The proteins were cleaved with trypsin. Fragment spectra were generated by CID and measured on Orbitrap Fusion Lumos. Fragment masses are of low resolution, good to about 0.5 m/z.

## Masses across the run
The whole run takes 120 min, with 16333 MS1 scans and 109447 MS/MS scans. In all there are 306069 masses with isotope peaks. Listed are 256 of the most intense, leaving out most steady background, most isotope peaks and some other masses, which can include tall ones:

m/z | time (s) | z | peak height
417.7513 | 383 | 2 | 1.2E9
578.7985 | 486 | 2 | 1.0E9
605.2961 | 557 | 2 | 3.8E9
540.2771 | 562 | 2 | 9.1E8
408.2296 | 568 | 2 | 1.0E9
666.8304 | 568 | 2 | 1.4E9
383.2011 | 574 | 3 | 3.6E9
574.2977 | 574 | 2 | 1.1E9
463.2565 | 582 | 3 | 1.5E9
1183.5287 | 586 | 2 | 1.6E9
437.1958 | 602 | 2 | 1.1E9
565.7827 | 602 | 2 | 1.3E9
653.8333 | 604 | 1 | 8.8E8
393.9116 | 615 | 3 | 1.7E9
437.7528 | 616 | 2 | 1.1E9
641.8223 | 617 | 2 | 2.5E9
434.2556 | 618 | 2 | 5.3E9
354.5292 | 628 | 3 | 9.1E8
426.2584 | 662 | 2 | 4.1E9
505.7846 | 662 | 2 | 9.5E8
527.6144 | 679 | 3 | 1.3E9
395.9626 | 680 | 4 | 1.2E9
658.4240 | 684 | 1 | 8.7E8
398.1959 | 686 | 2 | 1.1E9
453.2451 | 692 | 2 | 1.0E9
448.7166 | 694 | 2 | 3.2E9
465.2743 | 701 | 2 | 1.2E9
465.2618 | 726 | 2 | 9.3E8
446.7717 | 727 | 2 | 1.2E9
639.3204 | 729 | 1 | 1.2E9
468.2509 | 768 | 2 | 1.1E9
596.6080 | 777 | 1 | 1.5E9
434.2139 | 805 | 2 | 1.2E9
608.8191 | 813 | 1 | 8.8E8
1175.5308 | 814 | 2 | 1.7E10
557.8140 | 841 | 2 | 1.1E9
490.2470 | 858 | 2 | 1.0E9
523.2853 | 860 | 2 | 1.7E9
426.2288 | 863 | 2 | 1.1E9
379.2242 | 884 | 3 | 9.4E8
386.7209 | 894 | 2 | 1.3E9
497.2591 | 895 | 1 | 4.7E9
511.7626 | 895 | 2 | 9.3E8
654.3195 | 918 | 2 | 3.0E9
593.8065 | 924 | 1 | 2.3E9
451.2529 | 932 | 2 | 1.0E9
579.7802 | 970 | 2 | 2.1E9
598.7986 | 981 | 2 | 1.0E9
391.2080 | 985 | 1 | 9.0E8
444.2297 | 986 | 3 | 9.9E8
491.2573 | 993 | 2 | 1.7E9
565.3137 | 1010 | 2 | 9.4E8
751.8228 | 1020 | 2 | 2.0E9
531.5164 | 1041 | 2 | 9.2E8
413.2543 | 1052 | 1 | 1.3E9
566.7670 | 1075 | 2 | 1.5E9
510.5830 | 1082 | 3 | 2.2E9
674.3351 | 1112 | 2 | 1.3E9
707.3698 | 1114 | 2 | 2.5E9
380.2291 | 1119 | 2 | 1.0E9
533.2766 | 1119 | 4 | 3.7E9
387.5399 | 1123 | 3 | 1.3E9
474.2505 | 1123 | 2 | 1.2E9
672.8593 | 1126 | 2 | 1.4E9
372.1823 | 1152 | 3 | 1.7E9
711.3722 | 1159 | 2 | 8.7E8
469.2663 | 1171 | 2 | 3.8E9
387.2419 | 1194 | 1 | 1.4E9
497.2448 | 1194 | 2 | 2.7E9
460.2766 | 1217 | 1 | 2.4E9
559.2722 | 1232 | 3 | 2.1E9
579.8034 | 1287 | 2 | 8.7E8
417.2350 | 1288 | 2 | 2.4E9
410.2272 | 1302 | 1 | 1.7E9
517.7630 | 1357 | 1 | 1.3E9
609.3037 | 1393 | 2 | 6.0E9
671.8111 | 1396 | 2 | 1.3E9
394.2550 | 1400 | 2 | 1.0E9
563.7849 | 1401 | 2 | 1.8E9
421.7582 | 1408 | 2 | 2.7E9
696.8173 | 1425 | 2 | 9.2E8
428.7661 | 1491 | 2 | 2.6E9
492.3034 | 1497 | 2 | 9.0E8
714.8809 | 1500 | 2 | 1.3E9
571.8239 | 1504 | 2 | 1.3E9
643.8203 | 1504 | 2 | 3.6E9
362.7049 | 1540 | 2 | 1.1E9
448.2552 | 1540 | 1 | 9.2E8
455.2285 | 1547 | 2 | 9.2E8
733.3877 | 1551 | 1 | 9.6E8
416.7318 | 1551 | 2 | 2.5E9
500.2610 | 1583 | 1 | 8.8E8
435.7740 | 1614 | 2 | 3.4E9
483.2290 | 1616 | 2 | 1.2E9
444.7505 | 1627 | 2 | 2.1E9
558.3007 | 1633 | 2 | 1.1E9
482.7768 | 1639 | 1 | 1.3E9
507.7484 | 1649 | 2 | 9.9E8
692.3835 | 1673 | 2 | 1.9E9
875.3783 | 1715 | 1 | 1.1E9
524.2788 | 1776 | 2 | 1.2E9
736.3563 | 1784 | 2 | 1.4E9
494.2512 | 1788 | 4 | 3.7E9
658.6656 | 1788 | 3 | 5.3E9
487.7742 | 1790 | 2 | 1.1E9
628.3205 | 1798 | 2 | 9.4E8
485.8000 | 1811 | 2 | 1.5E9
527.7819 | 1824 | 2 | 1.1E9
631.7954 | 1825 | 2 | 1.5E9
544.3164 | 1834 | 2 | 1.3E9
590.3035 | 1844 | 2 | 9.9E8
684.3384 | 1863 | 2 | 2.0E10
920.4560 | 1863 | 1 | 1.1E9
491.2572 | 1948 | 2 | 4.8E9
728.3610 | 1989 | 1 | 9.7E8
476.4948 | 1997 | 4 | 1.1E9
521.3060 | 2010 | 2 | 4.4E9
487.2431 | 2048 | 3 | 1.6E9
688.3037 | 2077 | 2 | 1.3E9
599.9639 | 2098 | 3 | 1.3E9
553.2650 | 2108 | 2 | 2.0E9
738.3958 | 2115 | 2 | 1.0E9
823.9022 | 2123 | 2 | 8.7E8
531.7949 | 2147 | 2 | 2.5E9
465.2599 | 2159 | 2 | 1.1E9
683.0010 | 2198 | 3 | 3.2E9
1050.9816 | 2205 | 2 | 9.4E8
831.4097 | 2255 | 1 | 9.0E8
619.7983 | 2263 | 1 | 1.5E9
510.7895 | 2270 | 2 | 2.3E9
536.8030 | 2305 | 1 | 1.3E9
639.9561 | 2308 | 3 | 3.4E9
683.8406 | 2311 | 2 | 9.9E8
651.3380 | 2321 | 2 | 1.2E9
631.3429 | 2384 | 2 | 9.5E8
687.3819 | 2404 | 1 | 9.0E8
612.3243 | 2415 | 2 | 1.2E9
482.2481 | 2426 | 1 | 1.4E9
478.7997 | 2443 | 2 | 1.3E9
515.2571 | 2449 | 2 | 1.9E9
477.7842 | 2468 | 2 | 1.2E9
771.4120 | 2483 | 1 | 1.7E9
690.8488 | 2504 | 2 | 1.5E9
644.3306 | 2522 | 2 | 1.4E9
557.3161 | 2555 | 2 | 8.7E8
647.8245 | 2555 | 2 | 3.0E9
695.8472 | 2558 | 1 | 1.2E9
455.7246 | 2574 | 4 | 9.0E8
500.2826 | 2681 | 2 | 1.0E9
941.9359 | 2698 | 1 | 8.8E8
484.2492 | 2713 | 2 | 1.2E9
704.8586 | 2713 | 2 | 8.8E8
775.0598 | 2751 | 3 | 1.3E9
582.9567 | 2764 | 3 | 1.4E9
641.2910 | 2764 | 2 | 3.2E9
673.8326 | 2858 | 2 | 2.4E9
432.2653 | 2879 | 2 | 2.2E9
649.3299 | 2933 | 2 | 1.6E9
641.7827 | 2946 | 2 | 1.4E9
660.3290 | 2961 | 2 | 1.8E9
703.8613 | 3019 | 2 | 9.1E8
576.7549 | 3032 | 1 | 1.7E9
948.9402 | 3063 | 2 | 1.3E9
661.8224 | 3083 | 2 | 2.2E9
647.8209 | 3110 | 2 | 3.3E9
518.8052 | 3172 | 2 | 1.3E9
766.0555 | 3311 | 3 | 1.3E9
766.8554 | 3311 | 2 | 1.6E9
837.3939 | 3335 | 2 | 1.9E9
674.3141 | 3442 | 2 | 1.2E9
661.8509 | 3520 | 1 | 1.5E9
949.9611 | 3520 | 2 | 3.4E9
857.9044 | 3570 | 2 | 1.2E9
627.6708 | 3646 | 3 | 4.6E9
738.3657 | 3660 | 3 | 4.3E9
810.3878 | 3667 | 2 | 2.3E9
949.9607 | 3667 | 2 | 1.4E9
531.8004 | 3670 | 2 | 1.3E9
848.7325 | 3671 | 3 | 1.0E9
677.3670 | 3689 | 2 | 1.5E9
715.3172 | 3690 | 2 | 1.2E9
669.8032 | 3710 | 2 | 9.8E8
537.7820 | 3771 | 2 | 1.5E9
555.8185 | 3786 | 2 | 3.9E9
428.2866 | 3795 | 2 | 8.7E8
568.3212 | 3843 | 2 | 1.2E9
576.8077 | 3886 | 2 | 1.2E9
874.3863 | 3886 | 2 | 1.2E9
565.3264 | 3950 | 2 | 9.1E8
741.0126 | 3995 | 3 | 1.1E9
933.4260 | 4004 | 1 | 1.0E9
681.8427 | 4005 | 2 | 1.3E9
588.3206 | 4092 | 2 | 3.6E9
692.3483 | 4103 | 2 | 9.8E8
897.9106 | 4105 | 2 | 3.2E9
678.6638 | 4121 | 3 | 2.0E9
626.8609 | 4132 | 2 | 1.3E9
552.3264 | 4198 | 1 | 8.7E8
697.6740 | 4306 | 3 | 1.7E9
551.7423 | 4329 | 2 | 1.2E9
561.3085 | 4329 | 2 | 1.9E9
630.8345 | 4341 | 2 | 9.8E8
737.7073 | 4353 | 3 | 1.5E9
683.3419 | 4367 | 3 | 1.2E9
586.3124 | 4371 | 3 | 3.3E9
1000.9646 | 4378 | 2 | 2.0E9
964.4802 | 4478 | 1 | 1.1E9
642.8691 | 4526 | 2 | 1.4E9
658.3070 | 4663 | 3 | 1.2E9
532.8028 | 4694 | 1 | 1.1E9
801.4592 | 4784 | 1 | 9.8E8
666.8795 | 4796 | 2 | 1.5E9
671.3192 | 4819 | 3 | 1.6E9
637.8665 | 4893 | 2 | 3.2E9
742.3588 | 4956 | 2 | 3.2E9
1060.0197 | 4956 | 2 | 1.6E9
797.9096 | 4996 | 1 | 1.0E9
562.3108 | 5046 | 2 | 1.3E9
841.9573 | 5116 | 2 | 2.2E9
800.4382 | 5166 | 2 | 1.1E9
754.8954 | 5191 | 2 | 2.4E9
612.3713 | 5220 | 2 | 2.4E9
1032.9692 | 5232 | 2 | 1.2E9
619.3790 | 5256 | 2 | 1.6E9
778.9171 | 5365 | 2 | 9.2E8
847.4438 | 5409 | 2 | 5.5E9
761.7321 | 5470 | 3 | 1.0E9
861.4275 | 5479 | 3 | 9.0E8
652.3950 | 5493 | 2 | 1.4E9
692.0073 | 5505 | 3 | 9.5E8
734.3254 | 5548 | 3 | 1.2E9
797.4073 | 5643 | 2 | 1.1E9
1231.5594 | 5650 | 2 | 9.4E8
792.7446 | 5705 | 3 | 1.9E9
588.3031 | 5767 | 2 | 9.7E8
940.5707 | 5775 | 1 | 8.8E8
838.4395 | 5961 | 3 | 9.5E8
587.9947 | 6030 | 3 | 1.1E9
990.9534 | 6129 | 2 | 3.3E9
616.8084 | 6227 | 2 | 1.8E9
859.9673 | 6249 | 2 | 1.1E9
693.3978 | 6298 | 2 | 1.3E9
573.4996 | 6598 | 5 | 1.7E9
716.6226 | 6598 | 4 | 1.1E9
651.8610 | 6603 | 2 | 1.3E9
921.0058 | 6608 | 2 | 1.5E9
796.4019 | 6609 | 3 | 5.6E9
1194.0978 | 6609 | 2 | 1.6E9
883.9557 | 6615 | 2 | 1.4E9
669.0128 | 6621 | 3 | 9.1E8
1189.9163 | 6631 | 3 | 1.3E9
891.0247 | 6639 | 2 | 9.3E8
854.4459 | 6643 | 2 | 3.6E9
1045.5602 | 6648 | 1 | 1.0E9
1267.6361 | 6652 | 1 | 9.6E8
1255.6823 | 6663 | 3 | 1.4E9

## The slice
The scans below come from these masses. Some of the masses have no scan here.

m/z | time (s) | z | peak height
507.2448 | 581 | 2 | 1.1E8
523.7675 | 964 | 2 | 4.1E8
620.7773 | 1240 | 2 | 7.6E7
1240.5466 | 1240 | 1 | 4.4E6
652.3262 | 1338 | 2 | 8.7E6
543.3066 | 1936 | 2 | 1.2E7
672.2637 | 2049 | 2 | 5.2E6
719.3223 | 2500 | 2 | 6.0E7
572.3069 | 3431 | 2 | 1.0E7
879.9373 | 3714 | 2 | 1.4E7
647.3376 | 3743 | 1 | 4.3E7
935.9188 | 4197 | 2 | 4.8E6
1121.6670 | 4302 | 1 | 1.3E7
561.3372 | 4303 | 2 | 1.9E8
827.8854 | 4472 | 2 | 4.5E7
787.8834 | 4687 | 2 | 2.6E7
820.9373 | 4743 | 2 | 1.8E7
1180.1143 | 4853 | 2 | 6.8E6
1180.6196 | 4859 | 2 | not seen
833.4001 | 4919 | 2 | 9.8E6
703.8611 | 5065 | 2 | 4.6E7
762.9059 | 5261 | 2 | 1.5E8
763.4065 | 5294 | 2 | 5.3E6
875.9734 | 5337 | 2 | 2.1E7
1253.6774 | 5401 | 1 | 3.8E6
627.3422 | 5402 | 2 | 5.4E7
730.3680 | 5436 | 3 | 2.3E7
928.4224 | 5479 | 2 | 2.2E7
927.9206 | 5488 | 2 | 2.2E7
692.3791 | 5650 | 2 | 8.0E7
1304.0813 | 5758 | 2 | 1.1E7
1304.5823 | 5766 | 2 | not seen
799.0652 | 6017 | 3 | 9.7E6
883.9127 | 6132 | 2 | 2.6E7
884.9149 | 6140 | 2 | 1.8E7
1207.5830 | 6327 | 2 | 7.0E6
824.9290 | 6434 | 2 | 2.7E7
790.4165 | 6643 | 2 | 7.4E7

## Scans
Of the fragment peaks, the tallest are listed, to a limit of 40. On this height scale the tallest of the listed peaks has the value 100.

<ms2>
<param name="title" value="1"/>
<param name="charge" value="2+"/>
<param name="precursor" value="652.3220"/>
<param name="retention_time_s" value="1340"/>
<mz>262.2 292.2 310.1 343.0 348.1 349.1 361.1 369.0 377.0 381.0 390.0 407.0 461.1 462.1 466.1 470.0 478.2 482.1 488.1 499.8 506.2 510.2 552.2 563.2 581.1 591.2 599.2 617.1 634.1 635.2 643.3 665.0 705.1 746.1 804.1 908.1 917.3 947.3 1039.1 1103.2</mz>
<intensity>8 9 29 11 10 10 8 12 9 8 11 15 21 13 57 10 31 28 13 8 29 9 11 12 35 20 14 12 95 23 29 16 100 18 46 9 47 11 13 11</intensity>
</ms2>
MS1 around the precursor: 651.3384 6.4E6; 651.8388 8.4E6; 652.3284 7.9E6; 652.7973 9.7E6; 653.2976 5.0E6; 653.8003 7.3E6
Proposed sequence: EAGELVNETVDK (99%)
Ions assigned: 705.1: y6; 917.3: y8; 804.1: y7; 581.1: b6-H2O; 643.3: precursor-H2O^2+; 482.1: b5-H2O; 591.2: y5; 599.2: b6; 462.1: y4; 369.0: b4-H2O; 343.0: y3-H2O; 552.2: y10^2+; 262.2: y2; 361.1: y3

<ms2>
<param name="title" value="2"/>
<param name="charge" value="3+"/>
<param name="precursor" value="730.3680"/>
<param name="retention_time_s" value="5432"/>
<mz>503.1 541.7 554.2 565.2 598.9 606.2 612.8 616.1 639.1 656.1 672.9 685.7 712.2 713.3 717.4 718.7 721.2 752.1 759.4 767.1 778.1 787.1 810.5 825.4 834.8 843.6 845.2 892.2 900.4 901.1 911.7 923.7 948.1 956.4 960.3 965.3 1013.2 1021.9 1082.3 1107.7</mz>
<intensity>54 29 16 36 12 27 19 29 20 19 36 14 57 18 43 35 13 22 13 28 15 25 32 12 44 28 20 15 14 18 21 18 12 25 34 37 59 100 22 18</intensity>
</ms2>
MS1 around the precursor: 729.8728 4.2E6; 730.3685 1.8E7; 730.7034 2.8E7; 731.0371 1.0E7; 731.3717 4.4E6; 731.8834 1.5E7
Proposed sequence: MGHVTILTNDFDQTINEIK (99%)
Ions assigned: 1021.9: b18^2+; 503.1: y4; 834.8: b15-H2O^2+; 717.4: y6; 965.3: b17^2+; 672.9: b12^2+; 960.3: y8; 541.7: b10^2+; 616.1: y5; 843.6: b15^2+; 606.2: b11-H2O^2+; 787.1: b14^2+; 956.4: b17-H2O^2+; 1082.3: b10; 752.1: b7; 845.2: y7; 639.1: b6; 901.1: b16^2+; 554.2: y9^2+; 778.1: b14-H2O^2+

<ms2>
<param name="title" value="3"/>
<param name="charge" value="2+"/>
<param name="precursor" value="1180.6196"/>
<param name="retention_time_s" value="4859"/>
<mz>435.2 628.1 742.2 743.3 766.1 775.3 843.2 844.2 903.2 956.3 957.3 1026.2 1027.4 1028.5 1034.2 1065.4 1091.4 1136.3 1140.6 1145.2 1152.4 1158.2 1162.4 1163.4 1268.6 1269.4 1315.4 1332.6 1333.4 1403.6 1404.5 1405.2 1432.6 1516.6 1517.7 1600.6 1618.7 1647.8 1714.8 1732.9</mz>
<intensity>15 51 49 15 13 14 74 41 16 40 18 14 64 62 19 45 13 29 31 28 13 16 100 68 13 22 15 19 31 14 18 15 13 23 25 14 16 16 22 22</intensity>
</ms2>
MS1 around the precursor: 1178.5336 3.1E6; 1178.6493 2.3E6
Proposed sequence: IAVEATQNTYQ[Deamidated]IAITNPAEGVR (70%); or IAVEATQNTYQIAITNPAEGVR picked at isotope +1 (10%); or IAVEATQN[Deamidated]TYQIAITNPAEGVR (5%)
The extra dalton could be deamidation or an isotope peak.
Ions assigned (best match): 843.2: y8; 1027.4: y10; 628.1: y6; 742.2: y7; 844.2: y8 iso1; 956.3: y9; 1140.6: y11; 1333.4: b12; 1517.7: b14; 1516.6: y14-NH3; 1269.4: y12; 1714.8: b16-H2O; 1404.5: b13; 957.3: y9 iso1; 1618.7: b15; 1647.8: y15; 743.3: y7 iso1; 1315.4: b12-H2O; 1600.6: b15-H2O; 1432.6: y13; 1091.4: b10

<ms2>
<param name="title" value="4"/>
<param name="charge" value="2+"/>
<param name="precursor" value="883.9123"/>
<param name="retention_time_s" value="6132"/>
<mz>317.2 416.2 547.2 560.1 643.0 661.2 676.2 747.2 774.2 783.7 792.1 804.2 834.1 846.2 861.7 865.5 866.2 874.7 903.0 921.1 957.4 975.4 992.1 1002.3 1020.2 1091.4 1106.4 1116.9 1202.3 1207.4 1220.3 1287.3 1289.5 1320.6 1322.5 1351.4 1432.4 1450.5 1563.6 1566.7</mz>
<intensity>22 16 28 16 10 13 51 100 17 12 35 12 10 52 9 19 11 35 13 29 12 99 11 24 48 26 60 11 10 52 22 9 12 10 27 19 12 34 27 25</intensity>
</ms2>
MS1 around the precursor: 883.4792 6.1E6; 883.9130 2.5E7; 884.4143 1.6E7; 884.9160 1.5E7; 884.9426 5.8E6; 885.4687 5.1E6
Proposed sequence: VTDEDTMEVAEMVLGK (99%)
Ions assigned: 747.2: y7; 975.4: y9; 1106.4: y10; 846.2: y8; 1207.4: y11; 676.2: y6; 1020.2: b9; 874.7: precursor-H2O^2+; 792.1: b7; 1450.5: b13; 921.1: b8; 547.2: y5; 1563.6: b14; 1322.5: y12; 1091.4: b10; 1566.7: y14; 1002.3: b9-H2O; 1220.3: b11; 317.2: y3; 1351.4: b12; 774.2: b7-H2O; 560.1: b5; 416.2: y4; 661.2: b6; 1432.4: b13-H2O; 783.7: y14^2+; 957.4: y9-H2O; 834.1: y15^2+; 643.0: b6-H2O; 1202.3: b11-H2O

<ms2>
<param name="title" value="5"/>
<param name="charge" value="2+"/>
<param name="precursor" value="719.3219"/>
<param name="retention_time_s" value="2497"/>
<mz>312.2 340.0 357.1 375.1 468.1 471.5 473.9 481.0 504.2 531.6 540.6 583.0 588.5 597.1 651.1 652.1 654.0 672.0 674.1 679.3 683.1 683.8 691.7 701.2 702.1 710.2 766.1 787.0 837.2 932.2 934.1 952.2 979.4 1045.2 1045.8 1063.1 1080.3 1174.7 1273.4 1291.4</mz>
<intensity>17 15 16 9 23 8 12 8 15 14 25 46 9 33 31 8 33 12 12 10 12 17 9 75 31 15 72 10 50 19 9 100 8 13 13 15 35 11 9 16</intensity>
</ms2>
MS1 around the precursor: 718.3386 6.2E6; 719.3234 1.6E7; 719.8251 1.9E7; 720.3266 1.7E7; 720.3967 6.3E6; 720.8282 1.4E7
Proposed sequence: EDIQDADFEEVK (99%)
Ions assigned: 952.2: y8; 766.1: y6; 837.2: y7; 583.0: b5-H2O; 1080.3: y9; 597.1: y10^2+; 651.1: y5; 540.6: y9^2+; 468.1: b4-H2O; 357.1: y3-H2O; 1291.4: b11; 710.2: precursor-H2O^2+; 340.0: b3-H2O; 504.2: y4; 531.6: y9-H2O^2+; 1045.2: b9-H2O; 672.0: b6; 787.0: b7; 1273.4: b11-H2O; 375.1: y3; 934.1: b8; 652.1: y5 iso1

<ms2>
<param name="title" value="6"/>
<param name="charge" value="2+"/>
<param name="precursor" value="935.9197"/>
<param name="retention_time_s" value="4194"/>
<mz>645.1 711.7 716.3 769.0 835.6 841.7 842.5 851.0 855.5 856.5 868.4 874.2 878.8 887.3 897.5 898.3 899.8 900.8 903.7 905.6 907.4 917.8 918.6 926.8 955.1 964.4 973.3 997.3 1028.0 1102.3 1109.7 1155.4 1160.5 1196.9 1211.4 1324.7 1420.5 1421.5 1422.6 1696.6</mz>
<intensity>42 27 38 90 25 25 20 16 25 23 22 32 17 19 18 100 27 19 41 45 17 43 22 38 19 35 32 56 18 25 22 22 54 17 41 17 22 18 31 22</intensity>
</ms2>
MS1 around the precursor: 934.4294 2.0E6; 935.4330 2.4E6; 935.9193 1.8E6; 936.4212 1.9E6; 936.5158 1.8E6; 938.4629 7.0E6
Proposed sequence: GMQTELDVVEGM[Oxidation]QFDR (99%)
Ions assigned: 898.3: y7; 997.3: y8; 1211.4: y10; 926.8: precursor-H2O^2+; 973.3: b9; 874.2: b8; 1102.3: b10; 841.7: y14^2+; 1696.6: b15; 907.4: y15^2+; 1324.7: y11

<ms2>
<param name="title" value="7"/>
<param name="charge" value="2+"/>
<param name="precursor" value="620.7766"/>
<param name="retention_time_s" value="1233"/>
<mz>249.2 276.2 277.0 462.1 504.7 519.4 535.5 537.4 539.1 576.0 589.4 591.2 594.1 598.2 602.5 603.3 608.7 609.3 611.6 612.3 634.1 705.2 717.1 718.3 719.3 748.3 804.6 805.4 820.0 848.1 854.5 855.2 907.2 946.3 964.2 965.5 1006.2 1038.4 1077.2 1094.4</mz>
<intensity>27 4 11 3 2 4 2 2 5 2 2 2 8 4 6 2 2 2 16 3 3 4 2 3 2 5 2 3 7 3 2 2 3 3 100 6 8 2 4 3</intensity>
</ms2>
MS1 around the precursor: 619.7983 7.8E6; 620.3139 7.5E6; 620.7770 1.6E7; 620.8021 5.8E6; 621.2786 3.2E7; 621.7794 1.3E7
Proposed sequence: YIGSDENWEK (99%)
Ions assigned: 964.2: y8; 249.2: a2; 611.6: precursor-H2O^2+; 277.0: b2; 539.1: y9^2+; 705.2: y5; 946.3: y8-H2O; 1094.4: b9; 462.1: y3; 907.2: y7

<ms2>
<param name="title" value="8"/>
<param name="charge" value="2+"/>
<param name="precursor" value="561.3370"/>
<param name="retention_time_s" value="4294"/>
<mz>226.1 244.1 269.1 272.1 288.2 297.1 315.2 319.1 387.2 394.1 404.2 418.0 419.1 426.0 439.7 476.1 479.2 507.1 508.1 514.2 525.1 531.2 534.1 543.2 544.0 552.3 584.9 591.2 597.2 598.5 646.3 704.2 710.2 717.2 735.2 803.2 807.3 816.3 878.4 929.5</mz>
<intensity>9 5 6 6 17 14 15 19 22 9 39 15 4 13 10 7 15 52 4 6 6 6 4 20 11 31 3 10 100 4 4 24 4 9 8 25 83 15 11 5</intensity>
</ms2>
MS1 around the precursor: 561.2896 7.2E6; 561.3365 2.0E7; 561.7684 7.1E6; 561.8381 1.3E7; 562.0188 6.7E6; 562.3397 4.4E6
Proposed sequence: ENAPLPLVLR (99%)
Ions assigned: 597.2: y5; 807.3: y7; 507.1: b5-H2O; 404.2: y7^2+; 552.3: precursor-H2O^2+; 387.2: y3; 288.2: y2; 816.3: b8-H2O; 315.2: b3; 297.1: b3-H2O; 878.4: y8; 439.7: y8^2+; 226.1: b2-H2O; 394.1: b4-H2O; 717.2: b7-H2O; 735.2: b7; 525.1: b5; 244.1: b2; 929.5: b9-H2O; 710.2: y6

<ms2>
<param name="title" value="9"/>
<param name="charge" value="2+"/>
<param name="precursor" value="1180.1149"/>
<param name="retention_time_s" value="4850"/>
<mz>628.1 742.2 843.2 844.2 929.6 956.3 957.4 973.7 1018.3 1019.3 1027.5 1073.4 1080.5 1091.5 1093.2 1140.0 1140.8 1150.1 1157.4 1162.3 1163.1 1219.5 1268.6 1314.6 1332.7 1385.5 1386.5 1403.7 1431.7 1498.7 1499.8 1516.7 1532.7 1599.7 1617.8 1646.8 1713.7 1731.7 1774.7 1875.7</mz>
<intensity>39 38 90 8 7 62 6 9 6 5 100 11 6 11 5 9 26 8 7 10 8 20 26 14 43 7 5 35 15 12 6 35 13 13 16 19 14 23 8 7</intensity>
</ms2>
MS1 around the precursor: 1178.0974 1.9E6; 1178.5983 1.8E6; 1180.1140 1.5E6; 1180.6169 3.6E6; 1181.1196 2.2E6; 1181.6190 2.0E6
Proposed sequence: IAVEATQNTYQIAITNPAEGVR (99%)
Ions assigned: 1027.5: y10; 843.2: y8; 956.3: y9; 1332.7: b12; 628.1: y6; 742.2: y7; 1516.7: b14; 1403.7: b13; 1268.6: y12; 1140.8: y11; 1731.7: b16; 1219.5: b11; 1646.8: y15; 1617.8: b15; 1431.7: y13; 1314.6: b12-H2O; 1713.7: b16-H2O; 1599.7: b15-H2O; 1532.7: y14; 1498.7: b14-H2O; 1091.5: b10; 1073.4: b10-H2O; 973.7: y18^2+; 1774.7: y16; 844.2: y8 iso1; 1385.5: b13-H2O; 929.6: y17-H2O^2+; 1875.7: y17; 957.4: y9 iso1

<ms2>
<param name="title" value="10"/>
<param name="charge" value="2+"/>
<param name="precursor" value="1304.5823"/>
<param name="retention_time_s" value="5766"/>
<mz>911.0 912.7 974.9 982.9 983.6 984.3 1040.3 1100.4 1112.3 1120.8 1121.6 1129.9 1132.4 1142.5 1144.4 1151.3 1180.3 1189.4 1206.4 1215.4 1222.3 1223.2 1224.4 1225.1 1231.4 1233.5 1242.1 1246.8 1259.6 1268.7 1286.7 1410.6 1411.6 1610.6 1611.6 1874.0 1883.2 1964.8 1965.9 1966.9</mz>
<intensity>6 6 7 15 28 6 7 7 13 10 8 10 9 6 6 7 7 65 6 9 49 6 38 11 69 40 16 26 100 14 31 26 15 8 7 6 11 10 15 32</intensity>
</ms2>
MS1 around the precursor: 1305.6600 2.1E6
Proposed sequence: DDNPSLPPFERPEAEAMC[Nethylmaleimide]TSFK picked at isotope +2 (60%)
Ions assigned: 1224.4: y10-NH3; 982.9: y16^2+; 1268.7: b11; 1112.3: y9 or b10; 1964.8: y16

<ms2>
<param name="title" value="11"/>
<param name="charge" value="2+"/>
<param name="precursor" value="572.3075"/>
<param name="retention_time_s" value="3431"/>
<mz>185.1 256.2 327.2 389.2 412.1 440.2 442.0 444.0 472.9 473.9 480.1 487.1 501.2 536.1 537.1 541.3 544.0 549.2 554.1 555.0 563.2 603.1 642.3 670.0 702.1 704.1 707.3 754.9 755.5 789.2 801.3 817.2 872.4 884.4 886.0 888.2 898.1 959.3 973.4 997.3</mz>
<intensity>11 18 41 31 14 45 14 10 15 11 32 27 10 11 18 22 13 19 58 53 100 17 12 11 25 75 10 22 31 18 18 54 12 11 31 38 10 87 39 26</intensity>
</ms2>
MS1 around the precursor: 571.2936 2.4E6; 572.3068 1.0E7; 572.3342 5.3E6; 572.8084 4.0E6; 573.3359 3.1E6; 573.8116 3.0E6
Proposed sequence: ALAAITEC[Nethylmaleimide]VK (99%)
Ions assigned: 563.2: precursor-H2O^2+; 959.3: y8; 704.1: y5; 817.2: y6; 440.2: b5; 327.2: b4; 888.2: y7; 480.1: y8^2+; 997.3: b9; 541.3: b6; 256.2: b3; 603.1: y4; 412.1: a5; 185.1: b2; 670.0: b7; 898.1: b8

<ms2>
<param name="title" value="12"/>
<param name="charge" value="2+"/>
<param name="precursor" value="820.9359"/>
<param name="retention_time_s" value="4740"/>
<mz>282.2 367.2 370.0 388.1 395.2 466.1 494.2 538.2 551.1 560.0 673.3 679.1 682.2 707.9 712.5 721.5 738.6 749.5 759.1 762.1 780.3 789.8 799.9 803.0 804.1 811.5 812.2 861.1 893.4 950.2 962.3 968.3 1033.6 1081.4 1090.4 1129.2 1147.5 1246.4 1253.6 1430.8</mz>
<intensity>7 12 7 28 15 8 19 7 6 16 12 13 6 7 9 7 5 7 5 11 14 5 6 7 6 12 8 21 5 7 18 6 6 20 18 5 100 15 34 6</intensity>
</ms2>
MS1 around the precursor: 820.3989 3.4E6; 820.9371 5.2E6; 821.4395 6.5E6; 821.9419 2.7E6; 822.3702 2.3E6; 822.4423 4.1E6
Proposed sequence: PLALVGGATGMIGDPSGK (99%)
Ions assigned: 1147.5: y13; 1253.6: b14; 388.1: y4; 861.1: y9; 1081.4: b12; 494.2: b5; 962.3: y10; 1090.4: y12; 560.0: y6; 1246.4: y14; 395.2: b4; 780.3: b9; 679.1: b8; 367.2: a4; 673.3: y7; 811.5: precursor-H2O^2+; 466.1: a5; 282.2: b3; 950.2: b11-H2O; 370.0: y4-H2O; 968.3: b11; 1430.8: y16; 551.1: b6; 1129.2: y13-H2O

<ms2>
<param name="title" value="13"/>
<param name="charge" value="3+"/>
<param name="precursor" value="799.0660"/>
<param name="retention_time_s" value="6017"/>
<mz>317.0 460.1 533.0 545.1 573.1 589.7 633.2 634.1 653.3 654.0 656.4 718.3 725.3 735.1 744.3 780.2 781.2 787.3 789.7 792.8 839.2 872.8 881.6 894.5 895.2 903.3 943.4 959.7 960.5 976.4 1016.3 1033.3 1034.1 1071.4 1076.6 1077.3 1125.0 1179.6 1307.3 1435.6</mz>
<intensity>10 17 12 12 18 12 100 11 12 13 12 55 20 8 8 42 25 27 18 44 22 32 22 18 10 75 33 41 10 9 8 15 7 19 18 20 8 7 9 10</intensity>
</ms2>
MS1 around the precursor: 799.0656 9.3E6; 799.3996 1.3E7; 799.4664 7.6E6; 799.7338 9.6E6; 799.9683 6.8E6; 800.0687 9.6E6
Proposed sequence: QNSFIQVEHLQQYFPAGGFGK (99%)
Ions assigned: 633.2: y7; 903.3: y16^2+; 718.3: b6; 792.8: precursor-H2O^3+; 780.2: y8; 959.7: y17^2+; 943.4: y9; 872.8: b14-H2O^2+; 781.2: y8 iso1; 881.6: b14^2+; 839.2: y15^2+; 1077.3: y19^2+; 725.3: y13^2+; 1071.4: y10; 573.1: b5-NH3; 789.7: y14^2+; 894.5: y16-H2O^2+; 460.1: b4-NH3; 1033.3: y18^2+; 589.7: b10-H2O^2+; 634.1: y7 iso1; 317.0: y7^2+; 1435.6: b12-NH3; 1125.0: b20^2+ or y20-H2O^2+; 1179.6: b10-NH3

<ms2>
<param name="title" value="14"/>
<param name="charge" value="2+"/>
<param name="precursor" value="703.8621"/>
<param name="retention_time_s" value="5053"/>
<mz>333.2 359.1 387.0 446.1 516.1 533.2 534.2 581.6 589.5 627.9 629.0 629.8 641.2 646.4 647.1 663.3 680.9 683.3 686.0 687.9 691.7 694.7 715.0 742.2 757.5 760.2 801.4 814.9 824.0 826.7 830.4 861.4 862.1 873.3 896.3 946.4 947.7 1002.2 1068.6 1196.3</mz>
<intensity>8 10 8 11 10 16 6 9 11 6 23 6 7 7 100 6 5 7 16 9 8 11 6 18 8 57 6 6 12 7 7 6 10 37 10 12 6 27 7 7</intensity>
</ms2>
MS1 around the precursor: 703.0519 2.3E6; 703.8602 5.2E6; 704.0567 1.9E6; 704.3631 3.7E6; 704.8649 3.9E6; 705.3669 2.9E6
Proposed sequence: EAGFELLNSLGEK (99%)
Ions assigned: 647.1: y6; 760.2: y7; 873.3: y8; 742.2: b7-H2O or y7-H2O; 533.2: y5; 446.1: y4; 694.7: precursor-H2O^2+; 516.1: b5-H2O or y5-NH3; 387.0: b4-H2O; 333.2: y3; 534.2: y5 iso1

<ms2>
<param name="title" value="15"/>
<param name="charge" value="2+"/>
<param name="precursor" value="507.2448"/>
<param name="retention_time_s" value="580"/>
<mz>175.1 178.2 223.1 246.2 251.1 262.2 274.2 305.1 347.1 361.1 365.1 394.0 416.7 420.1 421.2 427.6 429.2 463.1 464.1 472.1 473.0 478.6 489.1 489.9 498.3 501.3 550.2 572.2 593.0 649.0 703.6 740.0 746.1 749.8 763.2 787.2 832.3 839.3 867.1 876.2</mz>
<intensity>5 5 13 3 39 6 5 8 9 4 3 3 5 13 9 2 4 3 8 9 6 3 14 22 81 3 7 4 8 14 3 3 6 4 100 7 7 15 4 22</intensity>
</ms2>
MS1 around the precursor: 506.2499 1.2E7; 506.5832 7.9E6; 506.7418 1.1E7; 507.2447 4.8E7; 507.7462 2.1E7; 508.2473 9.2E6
Proposed sequence: HLNVEMDR (95%)
Ions assigned: 763.2: y6; 498.3: precursor-H2O^2+; 251.1: b2; 876.2: y7; 839.3: b7; 649.0: y5; 223.1: a2; 420.1: b7^2+; 347.1: b3-H2O; 464.1: b4; 550.2: y4; 175.1: y1; 365.1: b3

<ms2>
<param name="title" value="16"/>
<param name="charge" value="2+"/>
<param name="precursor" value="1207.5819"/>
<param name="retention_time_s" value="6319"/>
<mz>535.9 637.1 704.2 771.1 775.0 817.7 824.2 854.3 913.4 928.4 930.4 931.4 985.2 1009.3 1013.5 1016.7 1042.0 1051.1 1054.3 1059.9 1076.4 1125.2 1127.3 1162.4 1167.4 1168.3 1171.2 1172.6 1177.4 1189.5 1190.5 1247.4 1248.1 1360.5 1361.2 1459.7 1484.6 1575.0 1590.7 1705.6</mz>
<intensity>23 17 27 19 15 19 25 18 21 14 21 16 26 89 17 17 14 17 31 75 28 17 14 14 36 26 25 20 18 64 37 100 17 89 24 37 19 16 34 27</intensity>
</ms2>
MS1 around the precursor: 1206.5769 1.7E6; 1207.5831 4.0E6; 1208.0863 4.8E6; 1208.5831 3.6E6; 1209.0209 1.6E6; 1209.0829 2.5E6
Proposed sequence: PVVTPSQDMVLGNYYLTMEEK (99%)
Ions assigned: 1247.4: y10; 1009.3: y17^2+; 1360.5: y11; 1059.9: y18^2+; 1459.7: y12; 1167.4: b11; 1590.7: y13; 1054.3: b10; 1076.4: y8; 1705.6: y14; 1168.3: b11 iso1; 824.2: b8; 535.9: y4; 913.4: y7; 1484.6: b14-NH3; 637.1: y5

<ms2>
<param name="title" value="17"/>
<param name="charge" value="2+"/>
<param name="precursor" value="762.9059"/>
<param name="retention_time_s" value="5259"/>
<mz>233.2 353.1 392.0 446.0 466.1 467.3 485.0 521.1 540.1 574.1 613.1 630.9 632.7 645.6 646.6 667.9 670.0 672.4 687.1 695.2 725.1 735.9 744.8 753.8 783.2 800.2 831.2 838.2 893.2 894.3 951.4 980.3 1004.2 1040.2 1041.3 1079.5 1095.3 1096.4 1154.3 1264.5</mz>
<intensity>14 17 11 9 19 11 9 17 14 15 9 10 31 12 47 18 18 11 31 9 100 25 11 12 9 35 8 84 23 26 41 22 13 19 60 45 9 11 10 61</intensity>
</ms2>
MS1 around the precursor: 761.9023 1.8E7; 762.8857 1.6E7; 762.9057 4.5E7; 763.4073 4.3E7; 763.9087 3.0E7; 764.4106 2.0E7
Proposed sequence: FIGQQILGFETSGK (99%)
Ions assigned: 725.1: y7; 838.2: y8; 1264.5: y12; 1079.5: y10; 951.4: y9; 800.2: b7; 632.7: y12^2+; 687.1: b6; 667.9: y6; 670.0: b6-NH3; 521.1: y5; 574.1: b5; 540.1: y10^2+; 1004.2: b9; 753.8: precursor-H2O^2+; 392.0: y4; 783.2: b7-NH3; 446.0: b4

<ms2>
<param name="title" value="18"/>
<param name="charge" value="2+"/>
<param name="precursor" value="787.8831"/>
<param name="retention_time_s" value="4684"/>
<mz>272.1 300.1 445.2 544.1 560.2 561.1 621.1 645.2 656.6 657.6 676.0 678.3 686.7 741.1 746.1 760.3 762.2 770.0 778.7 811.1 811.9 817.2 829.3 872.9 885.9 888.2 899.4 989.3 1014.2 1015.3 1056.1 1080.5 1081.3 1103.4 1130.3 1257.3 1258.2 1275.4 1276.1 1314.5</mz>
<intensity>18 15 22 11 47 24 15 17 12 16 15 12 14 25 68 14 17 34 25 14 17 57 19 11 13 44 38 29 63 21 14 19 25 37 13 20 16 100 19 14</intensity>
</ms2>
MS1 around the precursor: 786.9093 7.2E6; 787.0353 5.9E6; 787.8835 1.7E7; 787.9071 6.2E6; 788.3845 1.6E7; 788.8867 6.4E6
Proposed sequence: WLGDNTAAWDQLGK (99%)
Ions assigned: 1275.4: y12; 746.1: y6; 817.2: y7; 560.2: y5; 888.2: y8; 1103.4: y10; 989.3: y9; 741.1: b7-NH3; 778.7: precursor-H2O^2+; 445.2: y4; 829.3: b8; 272.1: a2; 300.1: b2; 811.1: b8-H2O; 1130.3: b10

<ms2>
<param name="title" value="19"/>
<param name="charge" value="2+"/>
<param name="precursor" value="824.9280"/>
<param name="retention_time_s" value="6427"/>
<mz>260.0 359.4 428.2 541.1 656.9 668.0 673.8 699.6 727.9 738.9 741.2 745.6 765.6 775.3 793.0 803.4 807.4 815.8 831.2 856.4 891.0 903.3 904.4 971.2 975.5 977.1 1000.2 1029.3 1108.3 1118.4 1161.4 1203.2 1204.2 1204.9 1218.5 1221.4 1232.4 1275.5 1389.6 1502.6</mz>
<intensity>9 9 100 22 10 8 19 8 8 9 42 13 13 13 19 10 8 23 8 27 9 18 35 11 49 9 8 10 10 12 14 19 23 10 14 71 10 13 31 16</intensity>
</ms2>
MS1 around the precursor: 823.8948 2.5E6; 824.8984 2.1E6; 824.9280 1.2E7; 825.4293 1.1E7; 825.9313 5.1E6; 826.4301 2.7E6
Proposed sequence: MQNGGWAYSLIPALK (99%)
Ions assigned: 428.2: y4; 1221.4: b11; 975.5: y9; 741.2: y7; 904.4: y8; 1389.6: y13; 815.8: precursor-H2O^2+; 541.1: y5; 1502.6: b14; 1218.5: y11; 1161.4: y10; 1275.5: y12; 1108.3: b10; 260.0: b2 or y2

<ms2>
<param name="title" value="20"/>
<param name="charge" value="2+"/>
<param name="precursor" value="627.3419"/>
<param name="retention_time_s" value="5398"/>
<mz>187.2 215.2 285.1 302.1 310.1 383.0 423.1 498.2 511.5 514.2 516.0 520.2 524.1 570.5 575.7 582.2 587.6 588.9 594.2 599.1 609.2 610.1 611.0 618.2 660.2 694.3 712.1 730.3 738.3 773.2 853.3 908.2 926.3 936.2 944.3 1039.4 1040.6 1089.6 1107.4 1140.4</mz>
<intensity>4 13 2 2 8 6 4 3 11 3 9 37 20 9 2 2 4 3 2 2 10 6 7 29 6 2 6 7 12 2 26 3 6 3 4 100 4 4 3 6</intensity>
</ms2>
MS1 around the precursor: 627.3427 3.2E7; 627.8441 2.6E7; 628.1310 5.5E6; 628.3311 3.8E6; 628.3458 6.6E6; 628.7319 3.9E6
Proposed sequence: LTWDLTTIYK (99%)
Ions assigned: 1039.4: y8; 520.2: y8^2+; 618.2: precursor-H2O^2+; 853.3: y7; 524.1: y4; 215.2: b2; 738.3: y6; 570.5: y9^2+; 516.0: b4; 310.1: y2; 730.3: b6; 712.1: b6-H2O; 383.0: b3-H2O; 926.3: b8-H2O; 1140.4: y9; 423.1: y3; 1040.6: y8 iso1; 944.3: b8; 1107.4: b9; 498.2: b4-H2O

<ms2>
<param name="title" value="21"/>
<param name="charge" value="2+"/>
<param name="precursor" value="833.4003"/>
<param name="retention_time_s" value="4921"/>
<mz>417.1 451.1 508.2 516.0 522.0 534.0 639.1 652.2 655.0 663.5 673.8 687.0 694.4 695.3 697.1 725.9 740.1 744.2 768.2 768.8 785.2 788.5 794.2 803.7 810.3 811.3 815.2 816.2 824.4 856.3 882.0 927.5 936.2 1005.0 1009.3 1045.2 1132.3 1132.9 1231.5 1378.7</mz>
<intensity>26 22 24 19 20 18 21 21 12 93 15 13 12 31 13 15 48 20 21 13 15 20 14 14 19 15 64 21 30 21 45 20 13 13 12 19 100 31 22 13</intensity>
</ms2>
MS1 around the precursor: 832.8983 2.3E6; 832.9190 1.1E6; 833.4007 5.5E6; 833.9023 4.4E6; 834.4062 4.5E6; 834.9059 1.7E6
Proposed sequence: SVTFVSYNEMGYLR (99%)
Ions assigned: 1132.3: y9; 740.1: y12^2+; 882.0: y7; 824.4: precursor-H2O^2+; 417.1: b4-H2O; 508.2: y4; 451.1: y3; 1231.5: y10; 639.1: y5; 768.2: y6; 516.0: b5-H2O; 1045.2: y8; 534.0: b5; 1378.7: y11 or b12; 1009.3: b9-H2O

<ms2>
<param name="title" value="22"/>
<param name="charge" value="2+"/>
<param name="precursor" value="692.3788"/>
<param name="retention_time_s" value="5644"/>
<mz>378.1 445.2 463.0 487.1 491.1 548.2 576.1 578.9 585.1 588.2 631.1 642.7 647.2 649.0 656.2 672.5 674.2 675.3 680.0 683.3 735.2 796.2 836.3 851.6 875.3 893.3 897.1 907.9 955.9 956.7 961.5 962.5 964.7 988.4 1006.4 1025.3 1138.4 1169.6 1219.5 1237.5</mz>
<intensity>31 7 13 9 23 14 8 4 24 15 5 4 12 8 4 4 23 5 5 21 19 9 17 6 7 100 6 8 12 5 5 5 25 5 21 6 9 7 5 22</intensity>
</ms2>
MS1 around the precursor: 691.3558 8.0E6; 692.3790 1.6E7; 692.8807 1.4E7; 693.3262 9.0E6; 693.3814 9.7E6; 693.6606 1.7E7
Proposed sequence: VDYIGTFTQIVK (99%)
Ions assigned: 893.3: y8; 378.1: b3; 585.1: y10^2+; 491.1: b4; 1237.5: b11; 1006.4: y9; 683.3: precursor-H2O^2+; 735.2: y6; 836.3: y7; 588.2: y5; 548.2: b5; 463.0: a4; 796.2: b7; 1138.4: b10; 487.1: y4; 576.1: y10-H2O^2+; 1169.6: y10; 875.3: y8-H2O; 1025.3: b9; 897.1: b8; 1219.5: b11-H2O; 631.1: b6-H2O; 988.4: y9-H2O; 642.7: y11^2+

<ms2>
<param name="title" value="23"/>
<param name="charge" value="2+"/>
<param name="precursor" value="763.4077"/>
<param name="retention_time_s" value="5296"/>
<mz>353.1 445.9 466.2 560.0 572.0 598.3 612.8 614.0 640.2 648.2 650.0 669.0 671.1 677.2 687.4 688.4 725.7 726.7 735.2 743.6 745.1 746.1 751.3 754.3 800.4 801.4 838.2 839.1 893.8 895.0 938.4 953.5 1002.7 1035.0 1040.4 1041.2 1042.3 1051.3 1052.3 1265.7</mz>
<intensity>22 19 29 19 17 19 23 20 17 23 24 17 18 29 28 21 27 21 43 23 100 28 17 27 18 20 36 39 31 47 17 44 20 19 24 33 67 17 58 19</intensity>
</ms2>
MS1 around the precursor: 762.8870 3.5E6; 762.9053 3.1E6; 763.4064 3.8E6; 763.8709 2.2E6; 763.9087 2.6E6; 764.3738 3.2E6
Proposed sequence: unknown

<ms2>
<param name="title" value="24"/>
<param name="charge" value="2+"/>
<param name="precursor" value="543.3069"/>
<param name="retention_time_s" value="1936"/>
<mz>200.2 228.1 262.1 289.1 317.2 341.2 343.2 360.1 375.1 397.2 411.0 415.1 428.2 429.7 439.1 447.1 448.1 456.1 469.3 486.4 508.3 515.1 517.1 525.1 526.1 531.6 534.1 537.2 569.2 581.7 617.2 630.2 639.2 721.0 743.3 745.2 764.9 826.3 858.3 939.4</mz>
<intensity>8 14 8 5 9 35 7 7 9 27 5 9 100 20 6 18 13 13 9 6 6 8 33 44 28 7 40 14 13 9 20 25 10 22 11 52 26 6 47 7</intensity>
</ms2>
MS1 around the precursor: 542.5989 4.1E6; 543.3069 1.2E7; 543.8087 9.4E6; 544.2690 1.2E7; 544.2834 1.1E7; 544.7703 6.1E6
Proposed sequence: NLIQGISAGGR (99%)
Ions assigned: 745.2: y8; 858.3: y9; 534.1: precursor-H2O^2+; 341.2: b3; 617.2: y7; 429.7: y9^2+; 447.1: y5; 228.1: b2; 639.2: b6; 469.3: b4; 200.2: a2; 343.2: y4-NH3; 360.1: y4; 508.3: b5-H2O; 826.3: a9; 486.4: y10^2+; 289.1: y3

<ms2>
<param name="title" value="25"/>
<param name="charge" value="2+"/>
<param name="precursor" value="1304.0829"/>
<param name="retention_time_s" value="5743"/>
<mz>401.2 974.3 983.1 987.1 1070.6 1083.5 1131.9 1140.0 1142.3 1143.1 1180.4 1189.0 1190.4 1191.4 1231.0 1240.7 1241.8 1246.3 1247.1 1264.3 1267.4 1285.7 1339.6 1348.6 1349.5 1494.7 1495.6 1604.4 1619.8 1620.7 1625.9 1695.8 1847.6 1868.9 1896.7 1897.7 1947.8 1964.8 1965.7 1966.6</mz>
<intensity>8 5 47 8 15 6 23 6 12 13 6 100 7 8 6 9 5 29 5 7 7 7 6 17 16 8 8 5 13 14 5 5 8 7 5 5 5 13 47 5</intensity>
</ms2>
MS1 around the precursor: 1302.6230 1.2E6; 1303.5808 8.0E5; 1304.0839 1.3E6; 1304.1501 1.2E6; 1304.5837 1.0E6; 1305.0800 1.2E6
Proposed sequence: DDN[Deamidated]PSLPPFERPEAEAMC[Nethylmaleimide]TSFK (85%)
Ions assigned: 1189.0: y20^2+; 983.1: y16^2+; 1246.3: y21^2+; 1131.9: y19^2+; 1348.6: b12-H2O; 1349.5: b12-H2O iso1; 1964.8: y16; 1494.7: y12; 1231.0: b21^2+; 1947.8: y16-NH3; 1695.8: b15

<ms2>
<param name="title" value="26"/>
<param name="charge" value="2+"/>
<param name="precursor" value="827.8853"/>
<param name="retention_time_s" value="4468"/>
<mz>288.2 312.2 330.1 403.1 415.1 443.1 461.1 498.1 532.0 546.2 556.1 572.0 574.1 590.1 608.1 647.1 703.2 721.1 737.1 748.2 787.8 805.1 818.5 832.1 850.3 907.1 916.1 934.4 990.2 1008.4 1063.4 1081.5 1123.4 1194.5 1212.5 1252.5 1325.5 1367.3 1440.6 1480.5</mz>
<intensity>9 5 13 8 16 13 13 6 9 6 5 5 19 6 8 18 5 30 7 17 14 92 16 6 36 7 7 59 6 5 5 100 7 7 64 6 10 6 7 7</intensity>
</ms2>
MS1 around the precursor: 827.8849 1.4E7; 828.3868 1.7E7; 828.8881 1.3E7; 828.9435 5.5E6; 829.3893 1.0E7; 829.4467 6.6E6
Proposed sequence: ITDIMFEGTDEDLR (99%)
Ions assigned: 1081.5: y9; 805.1: y7; 1212.5: y10; 934.4: y8; 850.3: b7; 721.1: b6 or y12^2+; 574.1: b5; 647.1: y5; 748.2: y6; 818.5: precursor-H2O^2+; 415.1: a4; 330.1: b3; 443.1: b4; 1325.5: y11; 288.2: y2; 532.0: y4; 403.1: y3; 1123.4: b10; 907.1: b8; 1480.5: b13; 1194.5: y10-H2O; 916.1: y8-H2O; 1440.6: y12; 990.2: b9-H2O; 546.2: a5; 832.1: b7-H2O; 1367.3: b12; 1252.5: b11; 1063.4: y9-H2O; 703.2: b6-H2O; 556.1: b5-H2O; 312.2: b3-H2O; 1008.4: b9

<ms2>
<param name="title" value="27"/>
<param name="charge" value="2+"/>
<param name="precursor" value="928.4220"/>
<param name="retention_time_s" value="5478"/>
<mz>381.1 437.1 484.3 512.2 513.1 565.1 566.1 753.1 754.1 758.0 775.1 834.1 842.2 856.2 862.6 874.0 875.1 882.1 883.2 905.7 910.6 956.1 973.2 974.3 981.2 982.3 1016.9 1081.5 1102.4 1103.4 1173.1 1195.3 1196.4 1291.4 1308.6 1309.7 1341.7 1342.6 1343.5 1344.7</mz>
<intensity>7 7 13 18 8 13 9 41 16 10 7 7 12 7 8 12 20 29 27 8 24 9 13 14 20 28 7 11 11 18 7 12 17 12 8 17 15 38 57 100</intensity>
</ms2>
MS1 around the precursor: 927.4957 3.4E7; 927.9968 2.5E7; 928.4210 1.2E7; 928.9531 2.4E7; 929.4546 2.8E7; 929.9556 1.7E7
Proposed sequence: GMQTELDVVEGMQFDR picked at isotope +1 (98%)
Ions assigned: 753.1: y6; 882.1: y7; 981.2: y8; 754.1: y6 iso1; 565.1: y4; 973.2: b9; 1291.4: y11-NH3; 1195.3: y10; 1102.4: b10; 758.0: b7-NH3; 1308.6: y11; 834.1: y14^2+; 856.2: b8-H2O; 437.1: y3; 775.1: b7

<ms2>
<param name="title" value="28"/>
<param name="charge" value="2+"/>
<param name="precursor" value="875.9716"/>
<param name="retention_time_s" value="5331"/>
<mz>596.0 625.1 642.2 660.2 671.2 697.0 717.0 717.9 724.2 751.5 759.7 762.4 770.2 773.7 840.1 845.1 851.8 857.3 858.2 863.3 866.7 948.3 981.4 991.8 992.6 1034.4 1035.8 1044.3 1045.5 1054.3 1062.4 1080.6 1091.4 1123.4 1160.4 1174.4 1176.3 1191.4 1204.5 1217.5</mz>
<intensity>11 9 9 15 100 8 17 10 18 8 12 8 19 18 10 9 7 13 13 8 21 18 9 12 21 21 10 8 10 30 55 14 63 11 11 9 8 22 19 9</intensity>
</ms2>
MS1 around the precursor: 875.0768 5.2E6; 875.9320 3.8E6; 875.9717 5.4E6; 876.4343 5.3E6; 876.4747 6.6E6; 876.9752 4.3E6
Proposed sequence: ISNMTLGYTVPVNLTK (90%)
Ions assigned: 671.2: y6; 1091.4: y10; 1062.4: b10-H2O; 866.7: precursor-H2O^2+; 1034.4: y9; 770.2: y7; 1204.5: y11; 717.0: b7; 660.2: b6; 1160.4: b11-NH3; 717.9: b7 iso1; 642.2: b6-H2O; 981.4: b9; 863.3: b8-NH3

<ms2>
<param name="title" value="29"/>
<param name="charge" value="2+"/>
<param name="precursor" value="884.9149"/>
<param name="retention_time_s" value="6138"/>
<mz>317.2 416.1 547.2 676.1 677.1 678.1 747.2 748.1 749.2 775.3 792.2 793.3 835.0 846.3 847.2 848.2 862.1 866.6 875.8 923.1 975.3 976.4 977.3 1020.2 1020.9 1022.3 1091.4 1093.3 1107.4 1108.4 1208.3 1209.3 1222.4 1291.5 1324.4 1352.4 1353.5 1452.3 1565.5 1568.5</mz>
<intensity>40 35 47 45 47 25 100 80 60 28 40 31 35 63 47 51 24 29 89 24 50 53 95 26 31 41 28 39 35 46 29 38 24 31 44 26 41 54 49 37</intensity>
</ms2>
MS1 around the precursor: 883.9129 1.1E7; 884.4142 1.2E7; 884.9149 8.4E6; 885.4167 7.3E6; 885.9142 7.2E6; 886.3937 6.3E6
Proposed sequence: VTDEDTMEVAEMVLGK picked at isotope +2 (90%)
Ions assigned: 747.2: y7; 846.3: y8; 975.3: y9; 547.2: y5; 676.1: y6; 317.2: y3; 792.2: b7; 416.1: y4; 1091.4: b10; 1020.2: b9

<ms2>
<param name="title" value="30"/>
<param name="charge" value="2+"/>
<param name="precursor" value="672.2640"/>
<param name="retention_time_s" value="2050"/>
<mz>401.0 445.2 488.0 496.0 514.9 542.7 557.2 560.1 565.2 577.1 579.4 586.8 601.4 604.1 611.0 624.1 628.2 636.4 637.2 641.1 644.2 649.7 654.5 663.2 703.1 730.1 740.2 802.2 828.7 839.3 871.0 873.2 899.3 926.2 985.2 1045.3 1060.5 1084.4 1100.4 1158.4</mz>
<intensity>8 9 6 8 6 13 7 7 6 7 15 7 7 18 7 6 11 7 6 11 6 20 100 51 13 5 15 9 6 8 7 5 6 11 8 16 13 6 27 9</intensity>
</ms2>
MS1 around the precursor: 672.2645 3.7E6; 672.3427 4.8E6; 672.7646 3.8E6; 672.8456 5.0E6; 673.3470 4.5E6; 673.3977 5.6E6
Proposed sequence: NEDNMEDWYK (99%)
Ions assigned: 663.2: precursor-H2O^2+; 1100.4: y8; 604.1: b5; 740.2: y5; 445.2: a4; 496.0: y3; 985.2: y7; 611.0: y4

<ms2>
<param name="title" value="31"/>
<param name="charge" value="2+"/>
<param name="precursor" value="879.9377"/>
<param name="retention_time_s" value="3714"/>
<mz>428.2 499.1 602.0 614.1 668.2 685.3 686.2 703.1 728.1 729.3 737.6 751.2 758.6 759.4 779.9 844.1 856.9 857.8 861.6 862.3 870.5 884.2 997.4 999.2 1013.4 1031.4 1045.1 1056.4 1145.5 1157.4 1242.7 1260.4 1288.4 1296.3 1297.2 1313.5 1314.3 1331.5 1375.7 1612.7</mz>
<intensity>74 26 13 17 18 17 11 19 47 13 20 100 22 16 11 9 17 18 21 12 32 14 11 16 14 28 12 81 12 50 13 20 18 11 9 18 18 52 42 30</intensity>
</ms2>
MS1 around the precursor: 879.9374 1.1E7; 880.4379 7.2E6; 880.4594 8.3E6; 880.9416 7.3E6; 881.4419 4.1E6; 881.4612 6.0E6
Proposed sequence: GNIVSMTGDGVNDAPALK (99%)
Ions assigned: 1056.4: y11; 428.2: y4; 1331.5: b14; 1157.4: y12; 728.1: y7; 1375.7: y14; 870.5: precursor-H2O^2+; 1612.7: b17; 1031.4: b11; 499.1: y5; 1260.4: b13; 737.6: y15^2+; 703.1: b7; 1314.3: b14-NH3; 1313.5: b14-H2O; 1288.4: y13; 614.1: y6; 685.3: b7-H2O; 999.2: y10; 1013.4: b11-H2O; 884.2: y9; 729.3: y7 iso1; 602.0: b6; 1145.5: b12

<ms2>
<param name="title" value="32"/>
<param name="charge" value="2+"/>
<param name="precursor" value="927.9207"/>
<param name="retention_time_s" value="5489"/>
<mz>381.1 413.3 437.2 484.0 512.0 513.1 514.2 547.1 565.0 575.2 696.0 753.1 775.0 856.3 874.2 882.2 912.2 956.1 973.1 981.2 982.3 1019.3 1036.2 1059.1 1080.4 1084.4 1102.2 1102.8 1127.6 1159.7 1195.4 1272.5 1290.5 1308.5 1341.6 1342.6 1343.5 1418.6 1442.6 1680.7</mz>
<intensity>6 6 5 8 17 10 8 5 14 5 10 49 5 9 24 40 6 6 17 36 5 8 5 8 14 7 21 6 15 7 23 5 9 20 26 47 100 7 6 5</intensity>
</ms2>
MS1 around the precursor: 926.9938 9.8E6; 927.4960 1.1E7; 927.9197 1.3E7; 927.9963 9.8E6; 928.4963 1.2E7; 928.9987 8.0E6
Compared with scan 6, the neutral mass is about 16.00 Da lighter. Shared peaks include that scan's b8, b9 and b10. Moved by the same mass: that scan's b15 to 1680.7, y7 to 882.2, y8 to 981.2, y10 to 1195.4, y11 to 1308.5.
Proposed sequence: GMQTELDVVEGMQFDR (99%)
Ions assigned: 753.1: y6; 882.2: y7; 981.2: y8; 874.2: b8; 1195.4: y10; 1102.2: b10; 1308.5: y11; 973.1: b9; 565.0: y4; 1080.4: y9; 696.0: y5; 1290.5: b12 or y11-H2O; 856.3: b8-H2O; 1418.6: b13; 1084.4: b10-H2O; 956.1: b9-NH3; 437.2: y3; 982.3: y8 iso1; 775.0: b7; 1272.5: b12-H2O; 1680.7: b15

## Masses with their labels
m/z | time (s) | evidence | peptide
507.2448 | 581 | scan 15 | HLNVEMDR
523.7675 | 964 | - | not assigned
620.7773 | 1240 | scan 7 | YIGSDENWEK
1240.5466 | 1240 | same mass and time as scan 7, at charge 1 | YIGSDENWEK
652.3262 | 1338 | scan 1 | EAGELVNETVDK
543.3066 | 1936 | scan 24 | NLIQGISAGGR
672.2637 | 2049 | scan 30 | NEDNMEDWYK
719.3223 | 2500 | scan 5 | EDIQDADFEEVK
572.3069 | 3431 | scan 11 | ALAAITEC[Nethylmaleimide]VK
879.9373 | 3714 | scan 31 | GNIVSMTGDGVNDAPALK
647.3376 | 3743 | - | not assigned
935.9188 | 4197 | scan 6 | GMQTELDVVEGM[Oxidation]QFDR
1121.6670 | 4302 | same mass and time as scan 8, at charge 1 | ENAPLPLVLR
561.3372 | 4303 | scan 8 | ENAPLPLVLR
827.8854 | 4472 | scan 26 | ITDIMFEGTDEDLR
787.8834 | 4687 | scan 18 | WLGDNTAAWDQLGK
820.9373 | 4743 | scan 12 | PLALVGGATGMIGDPSGK
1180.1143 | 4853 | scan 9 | IAVEATQNTYQIAITNPAEGVR
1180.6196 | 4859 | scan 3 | IAVEATQNTYQ[Deamidated]IAITNPAEGVR (uncertain)
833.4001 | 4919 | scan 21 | SVTFVSYNEMGYLR
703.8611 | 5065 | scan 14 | EAGFELLNSLGEK
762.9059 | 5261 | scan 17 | FIGQQILGFETSGK
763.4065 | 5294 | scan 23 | not assigned
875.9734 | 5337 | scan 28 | ISNMTLGYTVPVNLTK
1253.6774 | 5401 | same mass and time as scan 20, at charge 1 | LTWDLTTIYK
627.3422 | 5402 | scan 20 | LTWDLTTIYK
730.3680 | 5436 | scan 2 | MGHVTILTNDFDQTINEIK
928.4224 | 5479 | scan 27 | GMQTELDVVEGMQFDR picked at isotope +1
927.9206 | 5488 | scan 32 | GMQTELDVVEGMQFDR
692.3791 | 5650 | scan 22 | VDYIGTFTQIVK
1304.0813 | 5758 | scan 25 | DDN[Deamidated]PSLPPFERPEAEAMC[Nethylmaleimide]TSFK
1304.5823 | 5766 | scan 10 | DDNPSLPPFERPEAEAMC[Nethylmaleimide]TSFK picked at isotope +2 (uncertain)
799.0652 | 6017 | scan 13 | QNSFIQVEHLQQYFPAGGFGK
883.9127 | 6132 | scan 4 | VTDEDTMEVAEMVLGK
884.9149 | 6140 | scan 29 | VTDEDTMEVAEMVLGK picked at isotope +2
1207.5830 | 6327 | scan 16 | PVVTPSQDMVLGNYYLTMEEK
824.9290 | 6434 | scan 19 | MQNGGWAYSLIPALK
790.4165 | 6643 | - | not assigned